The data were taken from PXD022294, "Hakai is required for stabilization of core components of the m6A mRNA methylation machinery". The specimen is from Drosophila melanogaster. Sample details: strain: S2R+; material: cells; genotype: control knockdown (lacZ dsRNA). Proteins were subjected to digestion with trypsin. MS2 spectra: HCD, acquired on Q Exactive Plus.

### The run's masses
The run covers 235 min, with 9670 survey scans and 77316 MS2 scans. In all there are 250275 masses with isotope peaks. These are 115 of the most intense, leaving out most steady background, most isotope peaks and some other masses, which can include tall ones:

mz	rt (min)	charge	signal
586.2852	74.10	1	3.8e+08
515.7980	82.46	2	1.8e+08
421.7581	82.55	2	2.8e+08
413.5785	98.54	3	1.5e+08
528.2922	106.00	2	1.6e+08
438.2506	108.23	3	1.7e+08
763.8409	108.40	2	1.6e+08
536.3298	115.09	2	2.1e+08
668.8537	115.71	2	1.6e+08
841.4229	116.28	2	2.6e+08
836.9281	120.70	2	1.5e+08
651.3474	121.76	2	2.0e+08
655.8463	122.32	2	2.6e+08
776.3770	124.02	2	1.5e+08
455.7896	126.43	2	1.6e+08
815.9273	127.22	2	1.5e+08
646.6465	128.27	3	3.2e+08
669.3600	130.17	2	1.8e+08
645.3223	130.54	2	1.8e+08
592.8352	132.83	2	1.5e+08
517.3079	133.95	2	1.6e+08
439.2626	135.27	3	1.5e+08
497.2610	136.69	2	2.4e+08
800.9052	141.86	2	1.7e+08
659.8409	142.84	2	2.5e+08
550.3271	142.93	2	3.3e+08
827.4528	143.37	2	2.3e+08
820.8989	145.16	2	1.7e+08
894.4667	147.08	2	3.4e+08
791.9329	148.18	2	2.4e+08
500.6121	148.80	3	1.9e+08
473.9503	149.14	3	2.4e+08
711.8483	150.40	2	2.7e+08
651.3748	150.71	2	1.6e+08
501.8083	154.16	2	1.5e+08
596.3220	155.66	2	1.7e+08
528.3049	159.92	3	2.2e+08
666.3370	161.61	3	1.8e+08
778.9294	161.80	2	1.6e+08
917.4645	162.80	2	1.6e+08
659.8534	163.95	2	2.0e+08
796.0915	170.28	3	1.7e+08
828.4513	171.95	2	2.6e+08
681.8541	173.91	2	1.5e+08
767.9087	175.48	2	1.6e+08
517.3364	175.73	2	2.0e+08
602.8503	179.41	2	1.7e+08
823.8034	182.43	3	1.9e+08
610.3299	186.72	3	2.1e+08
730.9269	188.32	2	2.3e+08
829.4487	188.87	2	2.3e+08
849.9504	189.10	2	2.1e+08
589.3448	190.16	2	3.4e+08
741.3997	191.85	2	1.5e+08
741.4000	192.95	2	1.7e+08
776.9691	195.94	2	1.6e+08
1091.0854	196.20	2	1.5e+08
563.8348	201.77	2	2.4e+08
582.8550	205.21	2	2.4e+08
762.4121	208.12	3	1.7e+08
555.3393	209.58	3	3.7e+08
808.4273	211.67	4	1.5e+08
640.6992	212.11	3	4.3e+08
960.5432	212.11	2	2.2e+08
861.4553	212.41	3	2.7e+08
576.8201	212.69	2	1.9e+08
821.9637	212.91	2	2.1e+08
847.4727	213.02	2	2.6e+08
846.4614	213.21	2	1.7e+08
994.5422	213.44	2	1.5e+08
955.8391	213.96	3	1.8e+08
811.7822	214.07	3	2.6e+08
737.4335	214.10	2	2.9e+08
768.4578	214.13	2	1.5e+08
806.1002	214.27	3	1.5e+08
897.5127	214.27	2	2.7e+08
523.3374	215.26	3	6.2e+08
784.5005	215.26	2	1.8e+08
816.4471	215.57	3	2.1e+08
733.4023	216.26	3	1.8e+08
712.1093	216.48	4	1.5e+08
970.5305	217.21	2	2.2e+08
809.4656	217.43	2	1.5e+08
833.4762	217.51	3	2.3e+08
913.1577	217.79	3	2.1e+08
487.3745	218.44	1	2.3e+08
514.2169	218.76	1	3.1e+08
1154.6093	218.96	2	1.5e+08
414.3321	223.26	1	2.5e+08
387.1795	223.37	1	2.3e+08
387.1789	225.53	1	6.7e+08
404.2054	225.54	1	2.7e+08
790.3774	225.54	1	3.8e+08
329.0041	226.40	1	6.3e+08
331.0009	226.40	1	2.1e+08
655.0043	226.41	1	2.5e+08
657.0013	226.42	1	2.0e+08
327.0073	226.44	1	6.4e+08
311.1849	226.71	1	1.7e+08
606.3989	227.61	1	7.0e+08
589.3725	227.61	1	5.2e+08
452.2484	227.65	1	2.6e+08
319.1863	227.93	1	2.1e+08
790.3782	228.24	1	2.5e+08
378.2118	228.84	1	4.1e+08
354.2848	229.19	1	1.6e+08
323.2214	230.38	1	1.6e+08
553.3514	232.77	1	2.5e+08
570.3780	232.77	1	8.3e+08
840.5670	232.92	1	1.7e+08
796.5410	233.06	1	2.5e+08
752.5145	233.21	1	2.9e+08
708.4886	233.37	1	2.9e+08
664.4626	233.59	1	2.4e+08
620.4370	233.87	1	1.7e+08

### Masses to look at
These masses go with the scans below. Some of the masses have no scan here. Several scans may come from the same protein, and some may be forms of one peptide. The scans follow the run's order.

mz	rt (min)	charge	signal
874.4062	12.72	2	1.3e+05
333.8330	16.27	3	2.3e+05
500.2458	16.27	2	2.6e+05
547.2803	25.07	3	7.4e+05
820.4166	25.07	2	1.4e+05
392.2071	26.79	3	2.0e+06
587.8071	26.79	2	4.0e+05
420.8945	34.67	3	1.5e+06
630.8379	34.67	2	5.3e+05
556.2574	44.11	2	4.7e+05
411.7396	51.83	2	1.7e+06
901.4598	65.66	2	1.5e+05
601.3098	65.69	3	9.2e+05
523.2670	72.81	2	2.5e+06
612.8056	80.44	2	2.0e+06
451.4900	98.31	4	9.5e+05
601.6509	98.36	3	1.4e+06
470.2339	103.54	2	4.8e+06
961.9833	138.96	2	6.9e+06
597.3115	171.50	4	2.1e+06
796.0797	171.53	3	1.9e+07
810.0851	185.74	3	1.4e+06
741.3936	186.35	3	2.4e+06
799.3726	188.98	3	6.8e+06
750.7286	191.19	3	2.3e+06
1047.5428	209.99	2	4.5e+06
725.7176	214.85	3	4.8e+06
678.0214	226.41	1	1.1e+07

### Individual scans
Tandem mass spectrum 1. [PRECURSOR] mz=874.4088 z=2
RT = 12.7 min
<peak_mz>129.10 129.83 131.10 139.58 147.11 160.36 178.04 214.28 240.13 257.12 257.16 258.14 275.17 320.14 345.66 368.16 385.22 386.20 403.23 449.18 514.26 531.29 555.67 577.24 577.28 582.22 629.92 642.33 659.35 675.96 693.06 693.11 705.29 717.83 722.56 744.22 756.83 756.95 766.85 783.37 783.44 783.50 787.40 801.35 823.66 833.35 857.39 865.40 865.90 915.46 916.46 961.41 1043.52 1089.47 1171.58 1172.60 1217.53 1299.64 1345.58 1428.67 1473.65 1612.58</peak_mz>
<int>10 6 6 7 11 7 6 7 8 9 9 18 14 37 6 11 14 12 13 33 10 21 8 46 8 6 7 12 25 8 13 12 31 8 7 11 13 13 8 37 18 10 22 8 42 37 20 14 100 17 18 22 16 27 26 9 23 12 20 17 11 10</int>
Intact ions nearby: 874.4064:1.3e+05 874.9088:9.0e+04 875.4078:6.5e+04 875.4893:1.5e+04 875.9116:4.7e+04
Ranked matches:
  (-17.03)-QAHEQQQQQQQQQK: 99%
Peaks accounted for:
865.90  precursor-NH3²⁺
577.24  b5
320.14  b3
783.37  y12²⁺
833.35  b7
449.18  b4
705.29  b6
1089.47  b9
1171.58  y9
659.35  y5
1217.53  b10
961.41  b8
787.40  y6
531.29  y4
1345.58  b11
916.46  y7 iso1
258.14  y2-NH3
915.46  y7
1428.67  y11
1043.52  y8
385.22  y3-H2O
275.17  y2
865.40  precursor-H2O²⁺
403.23  y3
1299.64  y10
386.20  y3-NH3
642.33  y5-NH3
1473.65  b12
147.11  y1
129.10  y1-H2O
514.26  y4-NH3
257.16  y2-H2O
257.12  int QQ
801.35  b13²⁺

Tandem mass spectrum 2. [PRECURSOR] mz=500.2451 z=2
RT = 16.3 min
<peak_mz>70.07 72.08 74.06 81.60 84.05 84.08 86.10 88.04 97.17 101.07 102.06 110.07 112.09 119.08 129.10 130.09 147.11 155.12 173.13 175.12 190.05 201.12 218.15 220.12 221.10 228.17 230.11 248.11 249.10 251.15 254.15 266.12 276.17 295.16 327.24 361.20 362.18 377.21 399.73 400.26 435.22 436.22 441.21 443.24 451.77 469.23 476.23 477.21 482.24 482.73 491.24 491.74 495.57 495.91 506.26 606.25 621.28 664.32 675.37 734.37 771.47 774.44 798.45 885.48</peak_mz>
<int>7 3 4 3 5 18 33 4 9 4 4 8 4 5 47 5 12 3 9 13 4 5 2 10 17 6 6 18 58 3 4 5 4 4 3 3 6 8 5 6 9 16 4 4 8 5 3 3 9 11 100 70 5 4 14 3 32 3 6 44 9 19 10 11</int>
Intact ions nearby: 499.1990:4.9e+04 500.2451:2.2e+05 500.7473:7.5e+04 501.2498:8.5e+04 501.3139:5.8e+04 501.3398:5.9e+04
Ranked matches:
  QHLDETTR: 99%
Peaks accounted for:
491.24  precursor-H2O²⁺
491.74  precursor-NH3²⁺
249.10  b2-NH3
734.37  y6
86.10  immonium L/I
621.28  y5
248.11  b2-H2O
436.22  y7²⁺
506.26  y4
175.12  y1
110.07  immonium H
377.21  y3
362.18  b3-NH3
84.05  immonium E-H2O
266.12  b2
74.06  immonium T
276.17  y2
112.09  immonium R-NH3
88.04  immonium D
102.06  immonium E
101.07  a1
477.21  b4-NH3
361.20  b3-H2O
251.15  int HL
606.25  b5-NH3
476.23  b4-H2O

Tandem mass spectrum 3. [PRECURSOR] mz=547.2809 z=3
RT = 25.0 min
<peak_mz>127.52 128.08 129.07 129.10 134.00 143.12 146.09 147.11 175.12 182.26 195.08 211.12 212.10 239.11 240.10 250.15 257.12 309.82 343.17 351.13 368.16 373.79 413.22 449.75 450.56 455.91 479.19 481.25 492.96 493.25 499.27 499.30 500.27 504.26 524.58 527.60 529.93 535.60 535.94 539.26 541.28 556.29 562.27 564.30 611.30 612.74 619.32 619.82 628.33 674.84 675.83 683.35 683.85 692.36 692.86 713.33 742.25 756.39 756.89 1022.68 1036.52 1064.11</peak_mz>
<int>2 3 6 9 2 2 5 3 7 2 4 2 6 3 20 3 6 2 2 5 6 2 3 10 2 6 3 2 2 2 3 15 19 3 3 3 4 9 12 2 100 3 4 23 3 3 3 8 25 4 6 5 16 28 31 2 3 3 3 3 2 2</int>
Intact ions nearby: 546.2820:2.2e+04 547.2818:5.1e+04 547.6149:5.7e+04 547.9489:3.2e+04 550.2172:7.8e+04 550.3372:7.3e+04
Ranked matches:
  QQQQQTNREPLNR: 99%
Peaks accounted for:
541.28  precursor-H2O³⁺
692.86  y11²⁺ iso1
692.36  y11²⁺
564.30  y9²⁺
240.10  b2-NH3
500.27  y8²⁺
683.85  y11-NH3²⁺
499.30  y4
449.75  y7²⁺
619.82  y10-NH3²⁺
175.12  y1
368.16  b3-NH3
257.12  b2
683.35  y11-H2O²⁺
562.27  b9-H2O²⁺
756.89  y12²⁺ iso1
239.11  b2-H2O
756.39  y12²⁺
619.32  y10-H2O²⁺
250.15  y4²⁺

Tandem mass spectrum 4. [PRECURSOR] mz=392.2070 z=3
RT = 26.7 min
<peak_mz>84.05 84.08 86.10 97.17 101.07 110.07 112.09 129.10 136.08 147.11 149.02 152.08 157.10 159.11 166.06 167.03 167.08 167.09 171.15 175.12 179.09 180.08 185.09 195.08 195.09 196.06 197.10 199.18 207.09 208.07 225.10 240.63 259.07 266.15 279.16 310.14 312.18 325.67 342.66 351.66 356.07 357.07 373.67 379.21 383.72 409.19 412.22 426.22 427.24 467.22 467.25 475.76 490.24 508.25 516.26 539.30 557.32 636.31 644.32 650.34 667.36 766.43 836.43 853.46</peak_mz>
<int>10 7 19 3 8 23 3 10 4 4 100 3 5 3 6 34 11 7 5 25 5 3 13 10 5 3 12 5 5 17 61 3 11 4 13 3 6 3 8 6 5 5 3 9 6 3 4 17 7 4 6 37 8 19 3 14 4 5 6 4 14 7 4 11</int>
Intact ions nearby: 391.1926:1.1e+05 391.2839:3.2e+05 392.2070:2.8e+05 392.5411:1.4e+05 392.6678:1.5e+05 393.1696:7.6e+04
Ranked matches:
  SHPSVQLNHR: 99%
Peaks accounted for:
225.10  b2
475.76  y8²⁺
175.12  y1
110.07  immonium H
86.10  immonium L/I
508.25  b5
426.22  y3
667.36  y5
539.30  y4
185.09  int PS
197.10  a2
853.46  y7
167.08  int PS-H2O
84.05  immonium Q-NH3
101.07  immonium Q
490.24  b5-H2O
766.43  y6
427.24  y7²⁺
312.18  y2
467.25  y8-NH3²⁺
383.72  y6²⁺
207.09  b2-H2O
636.31  b6
157.10  int PS-CO
836.43  y7-NH3
412.22  int PSVQ
650.34  y5-NH3
409.19  y3-NH3
325.67  y5-NH3²⁺
112.09  immonium R-NH3

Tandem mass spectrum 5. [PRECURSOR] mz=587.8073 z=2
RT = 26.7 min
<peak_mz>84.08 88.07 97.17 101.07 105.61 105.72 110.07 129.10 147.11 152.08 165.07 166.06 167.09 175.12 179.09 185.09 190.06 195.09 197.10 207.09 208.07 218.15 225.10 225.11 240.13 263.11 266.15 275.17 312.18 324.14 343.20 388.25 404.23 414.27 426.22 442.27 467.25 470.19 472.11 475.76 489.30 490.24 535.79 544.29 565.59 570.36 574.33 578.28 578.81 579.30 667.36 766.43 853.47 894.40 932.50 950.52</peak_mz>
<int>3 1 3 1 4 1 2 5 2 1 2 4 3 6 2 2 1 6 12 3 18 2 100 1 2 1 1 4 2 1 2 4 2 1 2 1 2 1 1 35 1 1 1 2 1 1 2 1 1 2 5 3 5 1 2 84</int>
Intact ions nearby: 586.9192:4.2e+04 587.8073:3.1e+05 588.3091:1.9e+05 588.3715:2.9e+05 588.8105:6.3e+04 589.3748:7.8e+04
The same neutral mass as scan 4, at another charge and at about the same time. Recurring here: scan 4's b2, y1, y2, y3, y5, y6, y7 and y8²⁺.
Ranked matches:
  SHPSVQLNHR: 99%
Peaks accounted for:
225.10  b2
950.52  y8
475.76  y8²⁺
197.10  a2
175.12  y1
667.36  y5
853.47  y7
207.09  b2-H2O
766.43  y6
426.22  y3
932.50  y8-H2O
544.29  y9²⁺
110.07  immonium H
579.30  precursor-NH3²⁺
467.25  y8-NH3²⁺
185.09  int PS
312.18  y2
490.24  b5-H2O
101.07  immonium Q
578.81  precursor-H2O²⁺

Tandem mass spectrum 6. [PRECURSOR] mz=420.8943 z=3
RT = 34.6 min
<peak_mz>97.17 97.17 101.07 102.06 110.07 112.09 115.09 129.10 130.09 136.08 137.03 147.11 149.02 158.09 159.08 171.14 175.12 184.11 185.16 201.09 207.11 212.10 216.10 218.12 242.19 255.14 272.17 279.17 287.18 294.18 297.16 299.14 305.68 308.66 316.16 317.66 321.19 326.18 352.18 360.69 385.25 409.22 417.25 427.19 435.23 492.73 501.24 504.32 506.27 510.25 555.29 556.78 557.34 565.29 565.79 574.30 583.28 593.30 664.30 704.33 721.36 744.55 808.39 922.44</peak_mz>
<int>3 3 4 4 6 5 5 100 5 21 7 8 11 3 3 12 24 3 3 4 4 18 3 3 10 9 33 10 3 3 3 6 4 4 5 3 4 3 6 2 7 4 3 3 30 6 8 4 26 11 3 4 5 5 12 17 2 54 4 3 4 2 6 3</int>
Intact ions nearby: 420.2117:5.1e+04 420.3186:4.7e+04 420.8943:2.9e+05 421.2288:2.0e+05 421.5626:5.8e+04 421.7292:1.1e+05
Ranked matches:
  IKPNSQSAYPR: 99%
Peaks accounted for:
593.30  y5
272.17  y2
435.23  y3
506.27  y4
175.12  y1
136.08  immonium Y
212.10  int PN
574.30  y10²⁺
565.79  y10-NH3²⁺
510.25  y9²⁺
242.19  b2
255.14  y2-NH3
501.24  y9-H2O²⁺
808.39  y7
299.14  int PNS
352.18  y6-H2O²⁺
112.09  immonium R-NH3
565.29  y10-H2O²⁺
101.07  immonium Q
721.36  y6
427.19  int PNSQ
922.44  y8
158.09  y1-NH3
297.16  y5²⁺
159.08  int SA
218.12  y3²⁺
326.18  b6-NH3²⁺
216.10  int SQ
184.11  int PN-CO
704.33  y6-NH3

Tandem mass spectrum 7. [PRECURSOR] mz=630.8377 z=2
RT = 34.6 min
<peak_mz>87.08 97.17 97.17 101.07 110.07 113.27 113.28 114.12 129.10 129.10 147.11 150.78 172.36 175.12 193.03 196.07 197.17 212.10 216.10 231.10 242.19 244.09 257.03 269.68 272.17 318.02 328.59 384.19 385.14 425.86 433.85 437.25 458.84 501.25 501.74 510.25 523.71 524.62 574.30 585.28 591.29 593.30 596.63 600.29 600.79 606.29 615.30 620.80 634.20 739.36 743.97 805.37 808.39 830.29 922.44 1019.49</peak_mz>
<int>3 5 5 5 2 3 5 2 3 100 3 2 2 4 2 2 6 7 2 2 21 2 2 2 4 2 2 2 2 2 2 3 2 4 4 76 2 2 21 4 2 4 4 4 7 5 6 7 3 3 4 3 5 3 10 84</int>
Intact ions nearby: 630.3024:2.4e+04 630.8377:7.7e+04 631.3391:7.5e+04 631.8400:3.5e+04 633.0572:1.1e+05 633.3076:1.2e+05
Same neutral mass as scan 6, in a different charge state and at about the same time. The peaks in common include scan 6's b2, y1, y2, y5, y7, y8, y9²⁺ and y10²⁺.
Ranked matches:
  IKPNSQSAYPR: 99%
Peaks accounted for:
1019.49  y9
510.25  y9²⁺
242.19  b2
574.30  y10²⁺
922.44  y8
212.10  int PN
808.39  y7
101.07  immonium Q
272.17  y2
593.30  y5
175.12  y1
501.74  y9-NH3²⁺
501.25  y9-H2O²⁺
216.10  int SQ

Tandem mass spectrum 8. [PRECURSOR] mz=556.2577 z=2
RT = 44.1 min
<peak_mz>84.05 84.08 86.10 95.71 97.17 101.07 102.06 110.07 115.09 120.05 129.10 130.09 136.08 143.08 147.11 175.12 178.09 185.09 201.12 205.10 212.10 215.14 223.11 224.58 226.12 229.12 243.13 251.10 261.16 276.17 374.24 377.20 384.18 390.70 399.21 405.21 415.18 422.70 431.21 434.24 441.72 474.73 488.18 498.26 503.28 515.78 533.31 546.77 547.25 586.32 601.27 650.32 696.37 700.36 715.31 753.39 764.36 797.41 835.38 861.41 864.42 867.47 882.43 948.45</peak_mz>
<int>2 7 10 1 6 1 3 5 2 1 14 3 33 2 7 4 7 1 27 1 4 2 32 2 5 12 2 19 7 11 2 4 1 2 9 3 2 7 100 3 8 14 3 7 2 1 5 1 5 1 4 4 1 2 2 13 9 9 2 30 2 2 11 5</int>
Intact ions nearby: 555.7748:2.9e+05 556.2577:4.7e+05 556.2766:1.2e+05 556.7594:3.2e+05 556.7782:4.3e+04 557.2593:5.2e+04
Ranked matches:
  YSPNM(+15.99)EINK: 99%
Peaks accounted for:
431.21  y7²⁺
136.08  immonium Y
223.11  a2
861.41  y7
251.10  b2
474.73  y8²⁺
129.10  y1-H2O
86.10  immonium L/I
797.41  y7-CH4SO
764.36  y6
399.21  y7-CH4SO²⁺
261.16  y2
147.11  y1
84.08  immonium K-NH3
422.70  y7-NH3²⁺
547.25  precursor-H2O²⁺
948.45  y8
212.10  int PN
601.27  int PNM(+15.99)EI
650.32  y5
102.06  immonium E
130.09  y1-NH3
488.18  int PNM(+15.99)E
700.36  y6-CH4SO
84.05  immonium E-H2O
215.14  int EI-CO
503.28  y4
374.24  y3
243.13  int EI
715.31  int PNM(+15.99)EIN
185.09  int SP
586.32  y5-CH4SO
Looks chimeric with: DLEGYKETR (2+, m/z 555.77): y1 175.12, b2 229.12, y2 276.17, y3 405.21, b4 415.18, y4 533.31, y5 696.37, y6 753.39, b7 835.38, y7 882.43

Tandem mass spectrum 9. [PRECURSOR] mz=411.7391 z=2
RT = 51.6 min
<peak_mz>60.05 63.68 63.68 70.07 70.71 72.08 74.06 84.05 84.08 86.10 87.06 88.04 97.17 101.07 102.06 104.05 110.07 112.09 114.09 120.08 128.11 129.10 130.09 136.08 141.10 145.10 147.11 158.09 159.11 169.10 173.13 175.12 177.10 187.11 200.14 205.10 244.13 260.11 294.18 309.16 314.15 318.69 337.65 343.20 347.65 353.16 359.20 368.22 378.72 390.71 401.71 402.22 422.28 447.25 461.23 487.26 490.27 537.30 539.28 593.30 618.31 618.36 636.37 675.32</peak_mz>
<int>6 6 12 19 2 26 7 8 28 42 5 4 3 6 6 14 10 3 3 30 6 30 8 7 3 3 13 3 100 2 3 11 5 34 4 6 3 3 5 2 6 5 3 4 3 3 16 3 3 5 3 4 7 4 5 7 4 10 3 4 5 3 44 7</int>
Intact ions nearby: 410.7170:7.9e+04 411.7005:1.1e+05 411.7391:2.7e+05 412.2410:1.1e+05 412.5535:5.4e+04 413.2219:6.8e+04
Ranked matches:
  SVVDKFK: 99%
Peaks accounted for:
159.11  a2
636.37  y5
187.11  b2
129.10  y1-H2O
120.08  immonium F
84.08  immonium K-NH3
72.08  immonium V
147.11  y1
537.30  y4
130.09  y1-NH3
422.28  y3
60.05  a1
294.18  y2
318.69  y5²⁺
490.27  int VDKF
343.20  int VDK
88.04  immonium D
618.36  y5-H2O
368.22  y6²⁺
244.13  int DK
169.10  b2-H2O
Looks chimeric with: FGMQPSR (2+, m/z 411.70): y1 175.12, b2 205.10, y3 359.20, y4 487.26, y5 618.31, y6 675.32

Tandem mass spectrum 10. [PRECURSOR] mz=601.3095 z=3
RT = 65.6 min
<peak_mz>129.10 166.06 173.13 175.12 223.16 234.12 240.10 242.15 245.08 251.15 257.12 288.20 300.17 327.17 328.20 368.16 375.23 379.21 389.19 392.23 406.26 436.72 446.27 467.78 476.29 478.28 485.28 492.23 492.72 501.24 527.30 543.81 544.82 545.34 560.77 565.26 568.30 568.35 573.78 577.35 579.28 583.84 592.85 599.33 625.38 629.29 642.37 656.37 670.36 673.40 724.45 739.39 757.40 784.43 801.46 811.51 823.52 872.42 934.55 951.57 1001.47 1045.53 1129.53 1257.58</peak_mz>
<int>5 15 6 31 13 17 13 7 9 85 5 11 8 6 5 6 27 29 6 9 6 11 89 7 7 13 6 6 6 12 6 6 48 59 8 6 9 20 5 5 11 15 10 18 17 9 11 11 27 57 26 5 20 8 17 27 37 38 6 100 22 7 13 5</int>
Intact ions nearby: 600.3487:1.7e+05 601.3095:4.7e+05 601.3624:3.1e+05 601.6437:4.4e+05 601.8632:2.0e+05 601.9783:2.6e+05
Ranked matches:
  IRNTNASDEQQVASLR: 99%
Peaks accounted for:
446.27  y4
545.34  y5
673.40  y6
872.42  b8
175.12  y1
670.36  b6
375.23  y3
1001.47  b9
757.40  b7
599.33  b5
801.46  y7
1129.53  b10
501.24  b9²⁺
656.37  y6-NH3
288.20  y2
436.72  b8²⁺
642.37  a6
392.23  y7-H2O²⁺
629.29  b11²⁺
245.08  int DE
784.43  y7-NH3
300.17  b5²⁺
1045.53  y9
492.23  b9-H2O²⁺
565.26  b10²⁺
327.17  b6-NH3²⁺
485.28  b4
492.72  b9-NH3²⁺
739.39  b7-H2O
1257.58  b11
328.20  y6-H2O²⁺
257.12  int QQ

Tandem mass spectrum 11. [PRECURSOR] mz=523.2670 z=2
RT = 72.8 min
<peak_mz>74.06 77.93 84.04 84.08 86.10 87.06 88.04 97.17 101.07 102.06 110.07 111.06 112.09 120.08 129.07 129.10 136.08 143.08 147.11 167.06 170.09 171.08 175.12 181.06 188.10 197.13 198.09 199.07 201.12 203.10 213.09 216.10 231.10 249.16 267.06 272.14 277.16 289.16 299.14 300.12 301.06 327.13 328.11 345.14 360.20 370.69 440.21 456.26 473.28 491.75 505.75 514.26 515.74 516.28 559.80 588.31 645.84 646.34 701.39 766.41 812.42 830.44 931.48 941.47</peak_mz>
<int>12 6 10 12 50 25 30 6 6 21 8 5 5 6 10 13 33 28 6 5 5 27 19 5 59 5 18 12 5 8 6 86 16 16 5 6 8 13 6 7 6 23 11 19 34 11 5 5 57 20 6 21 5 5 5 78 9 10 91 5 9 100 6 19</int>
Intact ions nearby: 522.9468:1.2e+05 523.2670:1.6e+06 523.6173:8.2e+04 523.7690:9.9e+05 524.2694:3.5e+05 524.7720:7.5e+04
Ranked matches:
  NTELDLANR: 99%
Peaks accounted for:
830.44  y7
701.39  y6
216.10  b2
588.31  y5
188.10  a2
473.28  y4
86.10  immonium L/I
360.20  y3
88.04  immonium D
87.06  a1
327.13  b3-H2O
514.26  precursor-H2O²⁺
102.06  immonium E
175.12  y1
345.14  b3
198.09  b2-H2O
231.10  int TE
289.16  y2
199.07  b2-NH3
74.06  immonium T
328.11  b3-NH3
84.04  immonium E-H2O
812.42  y7-H2O
203.10  int TE-CO
931.48  y8
213.09  int TE-H2O
272.14  y2-NH3
440.21  b4-H2O
456.26  y4-NH3
112.09  immonium R-NH3

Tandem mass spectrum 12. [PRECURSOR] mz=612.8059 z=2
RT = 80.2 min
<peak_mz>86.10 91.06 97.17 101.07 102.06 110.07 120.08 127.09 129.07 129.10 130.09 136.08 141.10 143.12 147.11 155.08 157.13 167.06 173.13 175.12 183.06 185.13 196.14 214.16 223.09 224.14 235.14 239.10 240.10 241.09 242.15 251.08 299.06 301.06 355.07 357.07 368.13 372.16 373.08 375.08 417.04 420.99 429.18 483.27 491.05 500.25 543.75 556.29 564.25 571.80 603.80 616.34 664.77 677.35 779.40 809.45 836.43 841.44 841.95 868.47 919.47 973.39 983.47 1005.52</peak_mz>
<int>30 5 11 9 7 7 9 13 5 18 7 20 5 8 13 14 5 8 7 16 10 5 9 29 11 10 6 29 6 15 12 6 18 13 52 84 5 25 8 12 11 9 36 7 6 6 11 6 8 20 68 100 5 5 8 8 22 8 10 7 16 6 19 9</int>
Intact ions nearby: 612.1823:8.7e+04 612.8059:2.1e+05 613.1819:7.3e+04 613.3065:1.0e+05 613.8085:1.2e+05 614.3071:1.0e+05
Ranked matches:
  QIM(+15.99)GYPGSSIR: 99%
Peaks accounted for:
616.34  y6
603.80  precursor-H2O²⁺
429.18  b4-NH3
86.10  immonium L/I
214.16  a2
372.16  b3-NH3
836.43  y8
136.08  immonium Y
983.47  y9
919.47  y9-CH4SO
175.12  y1
155.08  int PG
127.09  int PG-CO
242.15  b2
224.14  b2-H2O
101.07  a1
779.40  y7
368.13  int M(+15.99)GY

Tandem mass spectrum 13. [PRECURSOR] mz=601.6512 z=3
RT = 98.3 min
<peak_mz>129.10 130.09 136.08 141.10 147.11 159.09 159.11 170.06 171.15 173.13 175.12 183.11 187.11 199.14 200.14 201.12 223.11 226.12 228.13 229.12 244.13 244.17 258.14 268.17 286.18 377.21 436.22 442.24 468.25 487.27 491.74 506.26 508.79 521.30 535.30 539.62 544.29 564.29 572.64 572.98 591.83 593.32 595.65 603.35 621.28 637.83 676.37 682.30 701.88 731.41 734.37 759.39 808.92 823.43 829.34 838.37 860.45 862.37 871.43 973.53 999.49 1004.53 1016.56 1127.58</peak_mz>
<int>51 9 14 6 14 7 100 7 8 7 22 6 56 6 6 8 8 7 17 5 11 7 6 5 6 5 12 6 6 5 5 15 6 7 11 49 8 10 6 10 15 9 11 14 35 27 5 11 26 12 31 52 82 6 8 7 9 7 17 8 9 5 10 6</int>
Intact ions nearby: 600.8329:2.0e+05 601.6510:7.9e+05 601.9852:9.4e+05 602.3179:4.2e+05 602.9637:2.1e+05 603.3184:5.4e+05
Relative to scan 2, the neutral mass is about 803.46 Da heavier. The peaks in common include scan 2's y1, y3, y4, y5, y6 and y7²⁺.
Ranked matches:
  SVVDKFKQHLDETTR: 99%
Peaks accounted for:
159.11  a2
808.92  y13²⁺
187.11  b2
759.39  y12²⁺
539.62  y13³⁺
621.28  y5
734.37  y6
637.83  y10²⁺
701.88  y11²⁺
175.12  y1
871.43  y7
591.83  b10²⁺
506.26  y4
436.22  y7²⁺
535.30  b9²⁺
595.65  precursor-H2O³⁺
244.13  int DK
572.98  y14³⁺ iso1
564.29  y9²⁺
999.49  y8
201.12  int LD-CO
171.15  int VV-CO
572.64  y14³⁺
1127.58  y9
286.18  b3
199.14  int VV
491.74  y8-NH3²⁺
229.12  int LD
676.37  b6
268.17  b3-H2O
377.21  y3

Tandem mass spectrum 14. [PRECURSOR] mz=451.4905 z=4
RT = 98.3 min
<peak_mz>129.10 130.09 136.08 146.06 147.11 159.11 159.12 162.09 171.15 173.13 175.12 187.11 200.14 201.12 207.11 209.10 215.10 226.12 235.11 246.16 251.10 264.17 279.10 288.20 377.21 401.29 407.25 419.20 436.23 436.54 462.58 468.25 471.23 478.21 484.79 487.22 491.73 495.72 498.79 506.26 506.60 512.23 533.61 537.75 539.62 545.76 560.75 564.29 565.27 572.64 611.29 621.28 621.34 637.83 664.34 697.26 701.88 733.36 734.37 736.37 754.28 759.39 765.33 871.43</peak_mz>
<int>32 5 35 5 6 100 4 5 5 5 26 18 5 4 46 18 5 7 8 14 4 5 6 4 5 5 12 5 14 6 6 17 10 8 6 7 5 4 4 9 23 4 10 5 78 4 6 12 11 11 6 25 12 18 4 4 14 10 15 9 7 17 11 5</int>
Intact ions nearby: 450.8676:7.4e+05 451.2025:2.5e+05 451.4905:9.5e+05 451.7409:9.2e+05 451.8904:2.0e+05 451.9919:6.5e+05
Same neutral mass as scan 13, in a different charge state and at about the same time. Recurring here: scan 13's y6, y7, y9²⁺, y10²⁺, y11²⁺, y12²⁺, y13³⁺ and y14³⁺.
Ranked matches:
  SVVDKFKQHLDETTR: 99%
Peaks accounted for:
159.11  a2
539.62  y13³⁺
175.12  y1
621.28  y5
506.60  y12³⁺
187.11  b2
637.83  y10²⁺
468.25  y11³⁺
759.39  y12²⁺
734.37  y6
701.88  y11²⁺
564.29  y9²⁺
572.64  y14³⁺
506.26  y4
215.10  int VD
871.43  y7
377.21  y3
491.73  y8-NH3²⁺

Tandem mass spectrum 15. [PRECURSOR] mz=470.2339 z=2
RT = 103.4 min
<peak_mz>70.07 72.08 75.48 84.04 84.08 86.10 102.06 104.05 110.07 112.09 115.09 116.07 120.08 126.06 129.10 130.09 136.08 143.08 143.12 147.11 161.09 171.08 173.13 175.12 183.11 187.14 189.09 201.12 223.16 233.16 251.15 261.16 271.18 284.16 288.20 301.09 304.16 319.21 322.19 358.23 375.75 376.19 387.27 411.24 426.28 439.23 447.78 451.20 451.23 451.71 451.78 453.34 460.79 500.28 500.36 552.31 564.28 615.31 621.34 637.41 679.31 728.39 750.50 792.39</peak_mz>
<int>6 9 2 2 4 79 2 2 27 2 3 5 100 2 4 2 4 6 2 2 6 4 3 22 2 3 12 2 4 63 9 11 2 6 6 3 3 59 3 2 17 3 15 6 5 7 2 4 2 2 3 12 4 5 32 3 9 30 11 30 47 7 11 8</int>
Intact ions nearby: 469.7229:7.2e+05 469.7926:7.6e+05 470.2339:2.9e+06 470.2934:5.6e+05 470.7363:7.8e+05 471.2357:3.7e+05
Ranked matches:
  FLDLM(+15.99)ER: 99%
Peaks accounted for:
120.08  immonium F
86.10  immonium L/I
233.16  a2
679.31  y5
615.31  y5-CH4SO
175.12  y1
261.16  b2
564.28  y4
792.39  y6
728.39  y6-CH4SO
500.28  y4-CH4SO
451.20  y3
376.19  b3
304.16  y2
102.06  immonium E
112.09  immonium R-NH3
84.04  immonium E-H2O
104.05  immonium M

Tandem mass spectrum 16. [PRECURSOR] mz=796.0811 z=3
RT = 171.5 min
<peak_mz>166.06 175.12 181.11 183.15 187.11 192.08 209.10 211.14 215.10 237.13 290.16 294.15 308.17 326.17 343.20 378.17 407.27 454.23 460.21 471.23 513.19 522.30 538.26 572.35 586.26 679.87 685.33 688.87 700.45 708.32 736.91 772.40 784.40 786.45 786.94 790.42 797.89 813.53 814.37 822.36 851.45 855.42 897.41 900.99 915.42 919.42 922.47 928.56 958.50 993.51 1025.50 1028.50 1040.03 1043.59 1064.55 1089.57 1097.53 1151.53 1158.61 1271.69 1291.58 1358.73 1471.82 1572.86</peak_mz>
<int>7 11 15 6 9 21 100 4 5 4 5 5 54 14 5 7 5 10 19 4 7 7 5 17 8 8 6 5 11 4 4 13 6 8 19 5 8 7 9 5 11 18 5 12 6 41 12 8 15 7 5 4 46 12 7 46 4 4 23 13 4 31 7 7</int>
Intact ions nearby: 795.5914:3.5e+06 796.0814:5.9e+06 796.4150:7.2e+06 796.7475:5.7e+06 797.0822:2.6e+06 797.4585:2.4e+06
Ranked matches:
  AHVYDVETLSLDDDLKNAVIR: 99%
Peaks accounted for:
209.10  b2
308.17  b3
1040.03  y18²⁺
1089.57  y19²⁺
1358.73  y12
1158.61  y10
786.94  y14²⁺
572.35  y5
958.50  y17²⁺
181.11  a2
772.40  y20³⁺
1271.69  y11
1043.59  y9
900.99  y16²⁺
700.45  y6
175.12  y1
851.45  y15²⁺
187.11  int DV-CO
814.37  b7
928.56  y8
679.87  y12²⁺
586.26  b5
1572.86  y14
813.53  y7
378.17  int VYD
1471.82  y13
522.30  y9²⁺
915.42  b8
685.33  b6
897.41  b8-H2O
215.10  int DV
290.16  b3-H2O
407.27  y7²⁺
1028.50  b9
471.23  b4
237.13  int HV
1097.53  b10-H2O

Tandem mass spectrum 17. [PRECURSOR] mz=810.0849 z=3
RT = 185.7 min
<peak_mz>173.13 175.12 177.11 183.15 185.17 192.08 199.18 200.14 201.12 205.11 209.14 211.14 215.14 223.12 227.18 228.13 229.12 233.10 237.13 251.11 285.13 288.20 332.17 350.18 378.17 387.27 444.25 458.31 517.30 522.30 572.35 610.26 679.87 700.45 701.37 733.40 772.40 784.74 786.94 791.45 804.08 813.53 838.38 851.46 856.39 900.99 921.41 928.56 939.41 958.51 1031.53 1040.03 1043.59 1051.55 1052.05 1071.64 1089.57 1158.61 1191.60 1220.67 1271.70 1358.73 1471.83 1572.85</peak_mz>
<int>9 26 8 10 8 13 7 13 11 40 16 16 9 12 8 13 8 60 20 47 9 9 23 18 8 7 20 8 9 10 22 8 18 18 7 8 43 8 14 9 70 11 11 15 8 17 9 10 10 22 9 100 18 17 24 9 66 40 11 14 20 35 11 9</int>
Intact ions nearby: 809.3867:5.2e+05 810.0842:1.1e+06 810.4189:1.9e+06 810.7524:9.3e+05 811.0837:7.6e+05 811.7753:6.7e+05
Against scan 16, this peptide measures about 42.01 Da heavier. Shared peaks include scan 16's y14, y14²⁺, y15²⁺, y16²⁺, y17²⁺, y18²⁺, y19²⁺ and y20³⁺. Shifted by that mass: that scan's b2 to 251.11, b3 to 350.18, b7 to 856.39.
Ranked matches:
  (+42.01)-AHVYDVETLSLDDDLKNAVIR: 85%
  something else: 15%
Peaks accounted for:
1040.03  y18²⁺
804.08  precursor-H2O³⁺
1089.57  y19²⁺
233.10  b2-H2O
251.11  b2
772.40  y20³⁺
1158.61  y10
1358.73  y12
175.12  y1
332.17  b3-H2O
572.35  y5
958.51  y17²⁺
237.13  int HV
1271.70  y11
350.18  b3
700.45  y6
679.87  y12²⁺
1043.59  y9
900.99  y16²⁺
209.14  int HV-CO
851.46  y15²⁺
786.94  y14²⁺
223.12  a2
201.12  int LS
838.38  b7-H2O
813.53  y7
522.30  y9²⁺
928.56  y8
173.13  int LS-CO
1572.85  y14
215.14  int TL
1031.53  y18-NH3²⁺
288.20  y2
856.39  b7
229.12  int VE
458.31  y4
610.26  b5-H2O
378.17  int VYD
387.27  y3

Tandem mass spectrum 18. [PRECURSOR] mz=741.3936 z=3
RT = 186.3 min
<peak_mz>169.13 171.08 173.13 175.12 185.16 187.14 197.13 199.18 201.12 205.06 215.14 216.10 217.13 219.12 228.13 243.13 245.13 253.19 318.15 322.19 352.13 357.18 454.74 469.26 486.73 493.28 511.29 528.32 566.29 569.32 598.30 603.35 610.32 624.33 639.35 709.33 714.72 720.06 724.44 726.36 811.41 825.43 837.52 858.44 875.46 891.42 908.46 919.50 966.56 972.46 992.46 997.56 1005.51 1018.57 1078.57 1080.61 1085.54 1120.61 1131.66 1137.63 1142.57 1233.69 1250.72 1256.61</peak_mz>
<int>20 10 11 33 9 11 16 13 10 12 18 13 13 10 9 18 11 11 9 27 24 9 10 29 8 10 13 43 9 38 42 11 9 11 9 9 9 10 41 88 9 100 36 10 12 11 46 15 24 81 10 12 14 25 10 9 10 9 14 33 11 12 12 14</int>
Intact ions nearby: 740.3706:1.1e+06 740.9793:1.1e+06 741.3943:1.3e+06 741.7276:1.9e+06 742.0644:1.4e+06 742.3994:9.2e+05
Ranked matches:
  KALSQPVLENGLM(+15.99)VQEFFR: 99%
Peaks accounted for:
825.43  y6
726.36  y5
972.46  y7
908.46  y7-CH4SO
528.32  b5
598.30  y4
724.44  b7
569.32  b11²⁺
837.52  b8
175.12  y1
1137.63  b11
469.26  y3
322.19  y2
966.56  b9
169.13  int PV-CO
243.13  int LE
215.14  int LE-CO
197.13  int PV
1256.61  y10
216.10  int SQ
511.29  b5-NH3
1250.72  b12
1233.69  b12-NH3
1142.57  y9
173.13  int LS-CO
720.06  precursor-CH4SO³⁺
1078.57  y9-CH4SO
454.74  y7-CH4SO²⁺
201.12  int LS
1085.54  y8
357.18  int LEN
228.13  int VQ
318.15  int GLM(+15.99)
610.32  int PVLENG
709.33  y5-NH3
1080.61  b10
486.73  y7²⁺

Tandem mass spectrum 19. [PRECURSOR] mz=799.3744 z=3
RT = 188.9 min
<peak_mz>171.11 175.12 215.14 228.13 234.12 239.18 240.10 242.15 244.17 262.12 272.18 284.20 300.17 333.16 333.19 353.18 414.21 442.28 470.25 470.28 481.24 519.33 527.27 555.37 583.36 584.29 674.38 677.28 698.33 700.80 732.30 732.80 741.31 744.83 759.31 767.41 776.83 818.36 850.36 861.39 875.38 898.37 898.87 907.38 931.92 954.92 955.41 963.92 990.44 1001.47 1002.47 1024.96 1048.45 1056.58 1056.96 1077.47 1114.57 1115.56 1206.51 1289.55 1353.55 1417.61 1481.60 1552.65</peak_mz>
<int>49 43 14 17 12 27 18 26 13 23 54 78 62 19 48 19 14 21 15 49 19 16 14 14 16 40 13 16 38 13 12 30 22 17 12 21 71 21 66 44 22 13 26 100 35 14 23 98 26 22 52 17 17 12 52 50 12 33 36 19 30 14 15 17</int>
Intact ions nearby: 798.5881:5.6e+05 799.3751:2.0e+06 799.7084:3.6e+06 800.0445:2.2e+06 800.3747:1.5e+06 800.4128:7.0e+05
Ranked matches:
  GLLWLNFAQM(+15.99)ESEYNGGHGTR: 99%
Peaks accounted for:
907.38  y16²⁺
963.92  y17²⁺
284.20  b3
776.83  y14²⁺
850.36  y15²⁺
300.17  int LW
272.18  int LW-CO
1056.96  y18²⁺
1077.47  y10
470.28  b4
171.11  b2
333.19  y3
861.39  y8
175.12  y1
584.29  y6
698.33  y7
1206.51  y11
931.92  y17-CH4SO²⁺
732.80  y13-NH3²⁺
1353.55  y12
990.44  y9
898.87  y16-NH3²⁺
262.12  int NF
955.41  y17-NH3²⁺
741.31  y13²⁺
875.38  y16-CH4SO²⁺
818.36  y15-CH4SO²⁺
442.28  a4
1289.55  y12-CH4SO
333.16  int NFA
1048.45  y18-NH3²⁺
228.13  int LN
1024.96  y18-CH4SO²⁺
1552.65  y14
744.83  y14-CH4SO²⁺
583.36  b5
677.28  y12²⁺
1481.60  y13
470.25  y4
527.27  y5
1417.61  y13-CH4SO
555.37  a5
954.92  y17-H2O²⁺
414.21  int WLN
898.37  y16-H2O²⁺
234.12  int NF-CO
732.30  y13-H2O²⁺

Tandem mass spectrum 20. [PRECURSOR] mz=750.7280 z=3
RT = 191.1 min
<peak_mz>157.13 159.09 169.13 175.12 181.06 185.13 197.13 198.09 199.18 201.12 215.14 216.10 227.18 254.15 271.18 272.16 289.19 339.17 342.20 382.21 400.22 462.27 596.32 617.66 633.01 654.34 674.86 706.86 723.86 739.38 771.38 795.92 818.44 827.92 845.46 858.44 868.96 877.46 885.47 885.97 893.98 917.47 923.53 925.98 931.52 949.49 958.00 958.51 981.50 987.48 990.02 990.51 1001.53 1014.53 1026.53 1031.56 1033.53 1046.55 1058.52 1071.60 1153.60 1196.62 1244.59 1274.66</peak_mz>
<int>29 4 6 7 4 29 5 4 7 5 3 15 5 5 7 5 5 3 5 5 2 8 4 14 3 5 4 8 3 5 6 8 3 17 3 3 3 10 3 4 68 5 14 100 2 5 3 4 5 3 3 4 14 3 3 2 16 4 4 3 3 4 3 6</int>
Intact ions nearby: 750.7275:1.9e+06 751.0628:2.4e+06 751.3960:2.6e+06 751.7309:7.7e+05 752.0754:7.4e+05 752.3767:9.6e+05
Ranked matches:
  ALSQPVLENGLM(+15.99)VQEFFRR: 90%
Peaks accounted for:
925.98  y15²⁺
893.98  y15-CH4SO²⁺
157.13  a2
185.13  b2
827.92  y13²⁺
1033.53  y17²⁺
216.10  int SQ
1001.53  y17-CH4SO²⁺
877.46  y14²⁺
795.92  y13-CH4SO²⁺
706.86  y11²⁺
175.12  y1
771.38  y12²⁺
169.13  int PV-CO
197.13  int PV
382.21  b4-H2O
342.20  int VLE
981.50  y16-NH3²⁺
917.47  y15-NH3²⁺
739.38  y12-CH4SO²⁺
201.12  int LS
272.16  b3
254.15  b3-H2O
674.86  y11-CH4SO²⁺
990.51  y16²⁺ iso1
198.09  int SQ-H2O
990.02  y16²⁺
845.46  y14-CH4SO²⁺
400.22  b4

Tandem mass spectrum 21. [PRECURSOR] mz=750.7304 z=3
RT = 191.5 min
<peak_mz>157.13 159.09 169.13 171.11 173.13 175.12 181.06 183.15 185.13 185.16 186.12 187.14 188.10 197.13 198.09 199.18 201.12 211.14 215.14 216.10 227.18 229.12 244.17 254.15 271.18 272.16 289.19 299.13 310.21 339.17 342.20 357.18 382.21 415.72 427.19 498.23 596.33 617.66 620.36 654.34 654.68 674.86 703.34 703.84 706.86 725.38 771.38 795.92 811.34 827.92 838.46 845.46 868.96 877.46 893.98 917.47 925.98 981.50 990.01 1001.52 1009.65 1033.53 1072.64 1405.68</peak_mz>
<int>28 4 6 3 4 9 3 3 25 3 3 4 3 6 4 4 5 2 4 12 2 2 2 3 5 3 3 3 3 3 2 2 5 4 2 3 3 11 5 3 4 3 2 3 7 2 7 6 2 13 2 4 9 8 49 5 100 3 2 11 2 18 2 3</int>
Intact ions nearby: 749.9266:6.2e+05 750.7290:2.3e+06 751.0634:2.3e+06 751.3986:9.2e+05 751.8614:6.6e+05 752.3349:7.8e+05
The same precursor as scan 20 and at about the same time. Recurring here: that scan's y1, y11²⁺, y12²⁺, y13²⁺, y14²⁺, y15²⁺, y16²⁺ and y17²⁺.
Ranked matches:
  ALSQPVLENGLM(+15.99)VQEFFRR: 90%
Peaks accounted for:
925.98  y15²⁺
893.98  y15-CH4SO²⁺
157.13  a2
185.13  b2
1033.53  y17²⁺
827.92  y13²⁺
216.10  int SQ
1001.52  y17-CH4SO²⁺
175.12  y1
877.46  y14²⁺
771.38  y12²⁺
706.86  y11²⁺
197.13  int PV
795.92  y13-CH4SO²⁺
169.13  int PV-CO
382.21  b4-H2O
201.12  int LS
917.47  y15-NH3²⁺
173.13  int LS-CO
845.46  y14-CH4SO²⁺
198.09  int SQ-H2O
272.16  b3
254.15  b3-H2O
310.21  int PVL
339.17  int LEN-H2O
674.86  y11-CH4SO²⁺
981.50  y16-NH3²⁺
171.11  int GL
188.10  int SQ-CO
357.18  int LEN
990.01  y16²⁺
838.46  b8
342.20  int VLE
244.17  a3

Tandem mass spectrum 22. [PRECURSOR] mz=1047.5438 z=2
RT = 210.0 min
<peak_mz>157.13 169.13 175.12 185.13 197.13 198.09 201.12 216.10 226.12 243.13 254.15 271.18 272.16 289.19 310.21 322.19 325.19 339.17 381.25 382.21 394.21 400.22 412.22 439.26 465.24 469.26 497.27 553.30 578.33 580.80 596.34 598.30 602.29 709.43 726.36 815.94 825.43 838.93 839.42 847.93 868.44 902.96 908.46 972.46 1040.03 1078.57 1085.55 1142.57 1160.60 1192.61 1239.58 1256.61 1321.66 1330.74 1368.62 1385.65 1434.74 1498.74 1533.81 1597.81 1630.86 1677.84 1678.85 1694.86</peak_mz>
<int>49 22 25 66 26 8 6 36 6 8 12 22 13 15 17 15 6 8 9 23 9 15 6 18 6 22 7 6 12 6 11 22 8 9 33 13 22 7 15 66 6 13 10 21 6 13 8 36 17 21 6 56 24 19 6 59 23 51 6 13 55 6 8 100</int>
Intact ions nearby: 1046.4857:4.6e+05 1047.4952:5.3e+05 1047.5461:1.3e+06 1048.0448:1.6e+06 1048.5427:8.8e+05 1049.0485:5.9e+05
Compared with scan 18, the neutral mass is about 128.09 Da lighter. The peaks in common include that scan's y3, y4, y5, y6, y7, y8, y9 and y10. Shifted by that mass: scan 18's b5 to 400.22 (b4 here), b7 to 596.34 (b6 here), b8 to 709.43 (b7 here).
Ranked matches:
  ALSQPVLENGLM(+15.99)VQEFFR: 90%
Peaks accounted for:
1694.86  y14
847.93  y14²⁺
185.13  b2
1385.65  y11
1256.61  y10
1630.86  y14-CH4SO
1498.74  y12
157.13  a2
216.10  int SQ
1142.57  y9
726.36  y5
197.13  int PV
175.12  y1
1321.66  y11-CH4SO
1434.74  y12-CH4SO
382.21  b4-H2O
169.13  int PV-CO
469.26  y3
825.43  y6
598.30  y4
1192.61  y10-CH4SO
972.46  y7
439.26  int PVLE
310.21  int PVL
322.19  y2
400.22  b4
839.42  y14-NH3²⁺
902.96  y15-H2O²⁺
815.94  y14-CH4SO²⁺
1078.57  y9-CH4SO
1597.81  y13
272.16  b3
254.15  b3-H2O
578.33  b6-H2O
596.34  b6
908.46  y7-CH4SO
709.43  b7
1085.55  y8
243.13  int LE
198.09  int SQ-H2O
1678.85  y14-NH3 iso1
497.27  b5
838.93  y14-H2O²⁺
412.22  int SQPV
1533.81  y13-CH4SO
1239.58  y10-NH3
201.12  int LS
1677.84  y14-NH3
553.30  int PVLEN
1368.62  y11-NH3
226.12  int QP
325.19  int QPV

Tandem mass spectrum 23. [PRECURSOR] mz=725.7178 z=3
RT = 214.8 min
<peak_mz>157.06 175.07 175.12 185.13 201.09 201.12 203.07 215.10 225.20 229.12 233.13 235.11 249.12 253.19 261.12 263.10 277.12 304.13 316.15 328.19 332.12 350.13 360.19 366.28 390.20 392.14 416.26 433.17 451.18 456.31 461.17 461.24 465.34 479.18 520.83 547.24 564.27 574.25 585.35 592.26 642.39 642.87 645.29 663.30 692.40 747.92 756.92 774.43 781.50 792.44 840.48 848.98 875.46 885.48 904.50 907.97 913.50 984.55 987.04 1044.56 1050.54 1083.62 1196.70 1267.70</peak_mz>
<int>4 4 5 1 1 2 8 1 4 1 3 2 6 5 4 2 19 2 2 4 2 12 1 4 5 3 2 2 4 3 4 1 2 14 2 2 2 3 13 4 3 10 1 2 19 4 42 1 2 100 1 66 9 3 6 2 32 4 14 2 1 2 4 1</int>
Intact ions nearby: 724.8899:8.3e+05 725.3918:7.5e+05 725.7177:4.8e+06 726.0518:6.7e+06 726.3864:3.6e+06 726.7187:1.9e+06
Ranked matches:
  SDFELAEVDEEIRLILQR: 99%
Peaks accounted for:
792.44  y13²⁺
848.98  y14²⁺
756.92  y12²⁺
913.50  y15²⁺
692.40  y11²⁺
277.12  int FE
987.04  y16²⁺
479.18  b4
585.35  y9²⁺
350.13  b3
642.87  y10²⁺
203.07  b2
249.12  int FE-CO
904.50  y15-H2O²⁺
390.20  int FEL
175.12  y1
747.92  y12-H2O²⁺
592.26  b5
451.18  a4
461.17  b4-H2O
175.07  a2
456.31  y7²⁺
392.14  int DFE
574.25  b5-H2O
564.27  a5
520.83  y8²⁺
235.11  int DF-CO
332.12  b3-H2O
263.10  int DF
201.12  int EV-CO
416.26  y3
663.30  b6
1044.56  y17²⁺
781.50  y6-NH3
840.48  y14-NH3²⁺
1267.70  y10-NH3
215.10  int VD
185.13  int LA
645.29  b6-H2O
229.12  int EV
201.09  int AE
461.24  int FELA

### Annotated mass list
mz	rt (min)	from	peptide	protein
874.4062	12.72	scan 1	(-17.03)-QAHEQQQQQQQQQK	Rnp4F
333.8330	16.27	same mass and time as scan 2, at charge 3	QHLDETTR	Rnp4F
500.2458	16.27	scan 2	QHLDETTR	Rnp4F
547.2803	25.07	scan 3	QQQQQTNREPLNR	Rnp4F
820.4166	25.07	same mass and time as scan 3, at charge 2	QQQQQTNREPLNR	Rnp4F
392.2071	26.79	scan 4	SHPSVQLNHR	Rnp4F
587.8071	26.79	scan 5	SHPSVQLNHR	Rnp4F
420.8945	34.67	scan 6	IKPNSQSAYPR	Rnp4F
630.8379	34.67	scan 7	IKPNSQSAYPR	Rnp4F
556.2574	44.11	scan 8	YSPNM(+15.99)EINK	Rnp4F
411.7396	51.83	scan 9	SVVDKFK	Rnp4F
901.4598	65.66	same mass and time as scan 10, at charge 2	IRNTNASDEQQVASLR	Rnp4F
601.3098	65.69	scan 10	IRNTNASDEQQVASLR	Rnp4F
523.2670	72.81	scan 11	NTELDLANR	Rnp4F
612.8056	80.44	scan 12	QIM(+15.99)GYPGSSIR	Rnp4F
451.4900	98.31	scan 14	SVVDKFKQHLDETTR	Rnp4F
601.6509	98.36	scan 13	SVVDKFKQHLDETTR	Rnp4F
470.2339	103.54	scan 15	FLDLM(+15.99)ER	Rnp4F
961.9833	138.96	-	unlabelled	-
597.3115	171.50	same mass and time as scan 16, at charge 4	AHVYDVETLSLDDDLKNAVIR	Rnp4F
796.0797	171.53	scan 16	AHVYDVETLSLDDDLKNAVIR	Rnp4F
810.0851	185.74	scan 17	(+42.01)-AHVYDVETLSLDDDLKNAVIR	Rnp4F
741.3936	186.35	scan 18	KALSQPVLENGLM(+15.99)VQEFFR	Rnp4F
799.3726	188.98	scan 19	GLLWLNFAQM(+15.99)ESEYNGGHGTR	Rnp4F
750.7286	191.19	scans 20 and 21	ALSQPVLENGLM(+15.99)VQEFFRR	Rnp4F
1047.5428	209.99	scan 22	ALSQPVLENGLM(+15.99)VQEFFR	Rnp4F
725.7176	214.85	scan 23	SDFELAEVDEEIRLILQR	Rnp4F
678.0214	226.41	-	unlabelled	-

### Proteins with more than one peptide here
- Scans 1, 2, 3, 4, 5, 6, 7, 8, 9, 10, 11, 12, 13, 14, 15, 16, 17, 18, 19, 20, 21, 22 and 23: 18 peptides of RNA-binding protein 4F (Rnp4F, Q9W4D2). These scans cover residues 315-329, 339-359, 418-426, 430-464, 484-499, 547-578, 583-602, 632-642, 650-662, 668-681 and 717-725 of its 941 residues.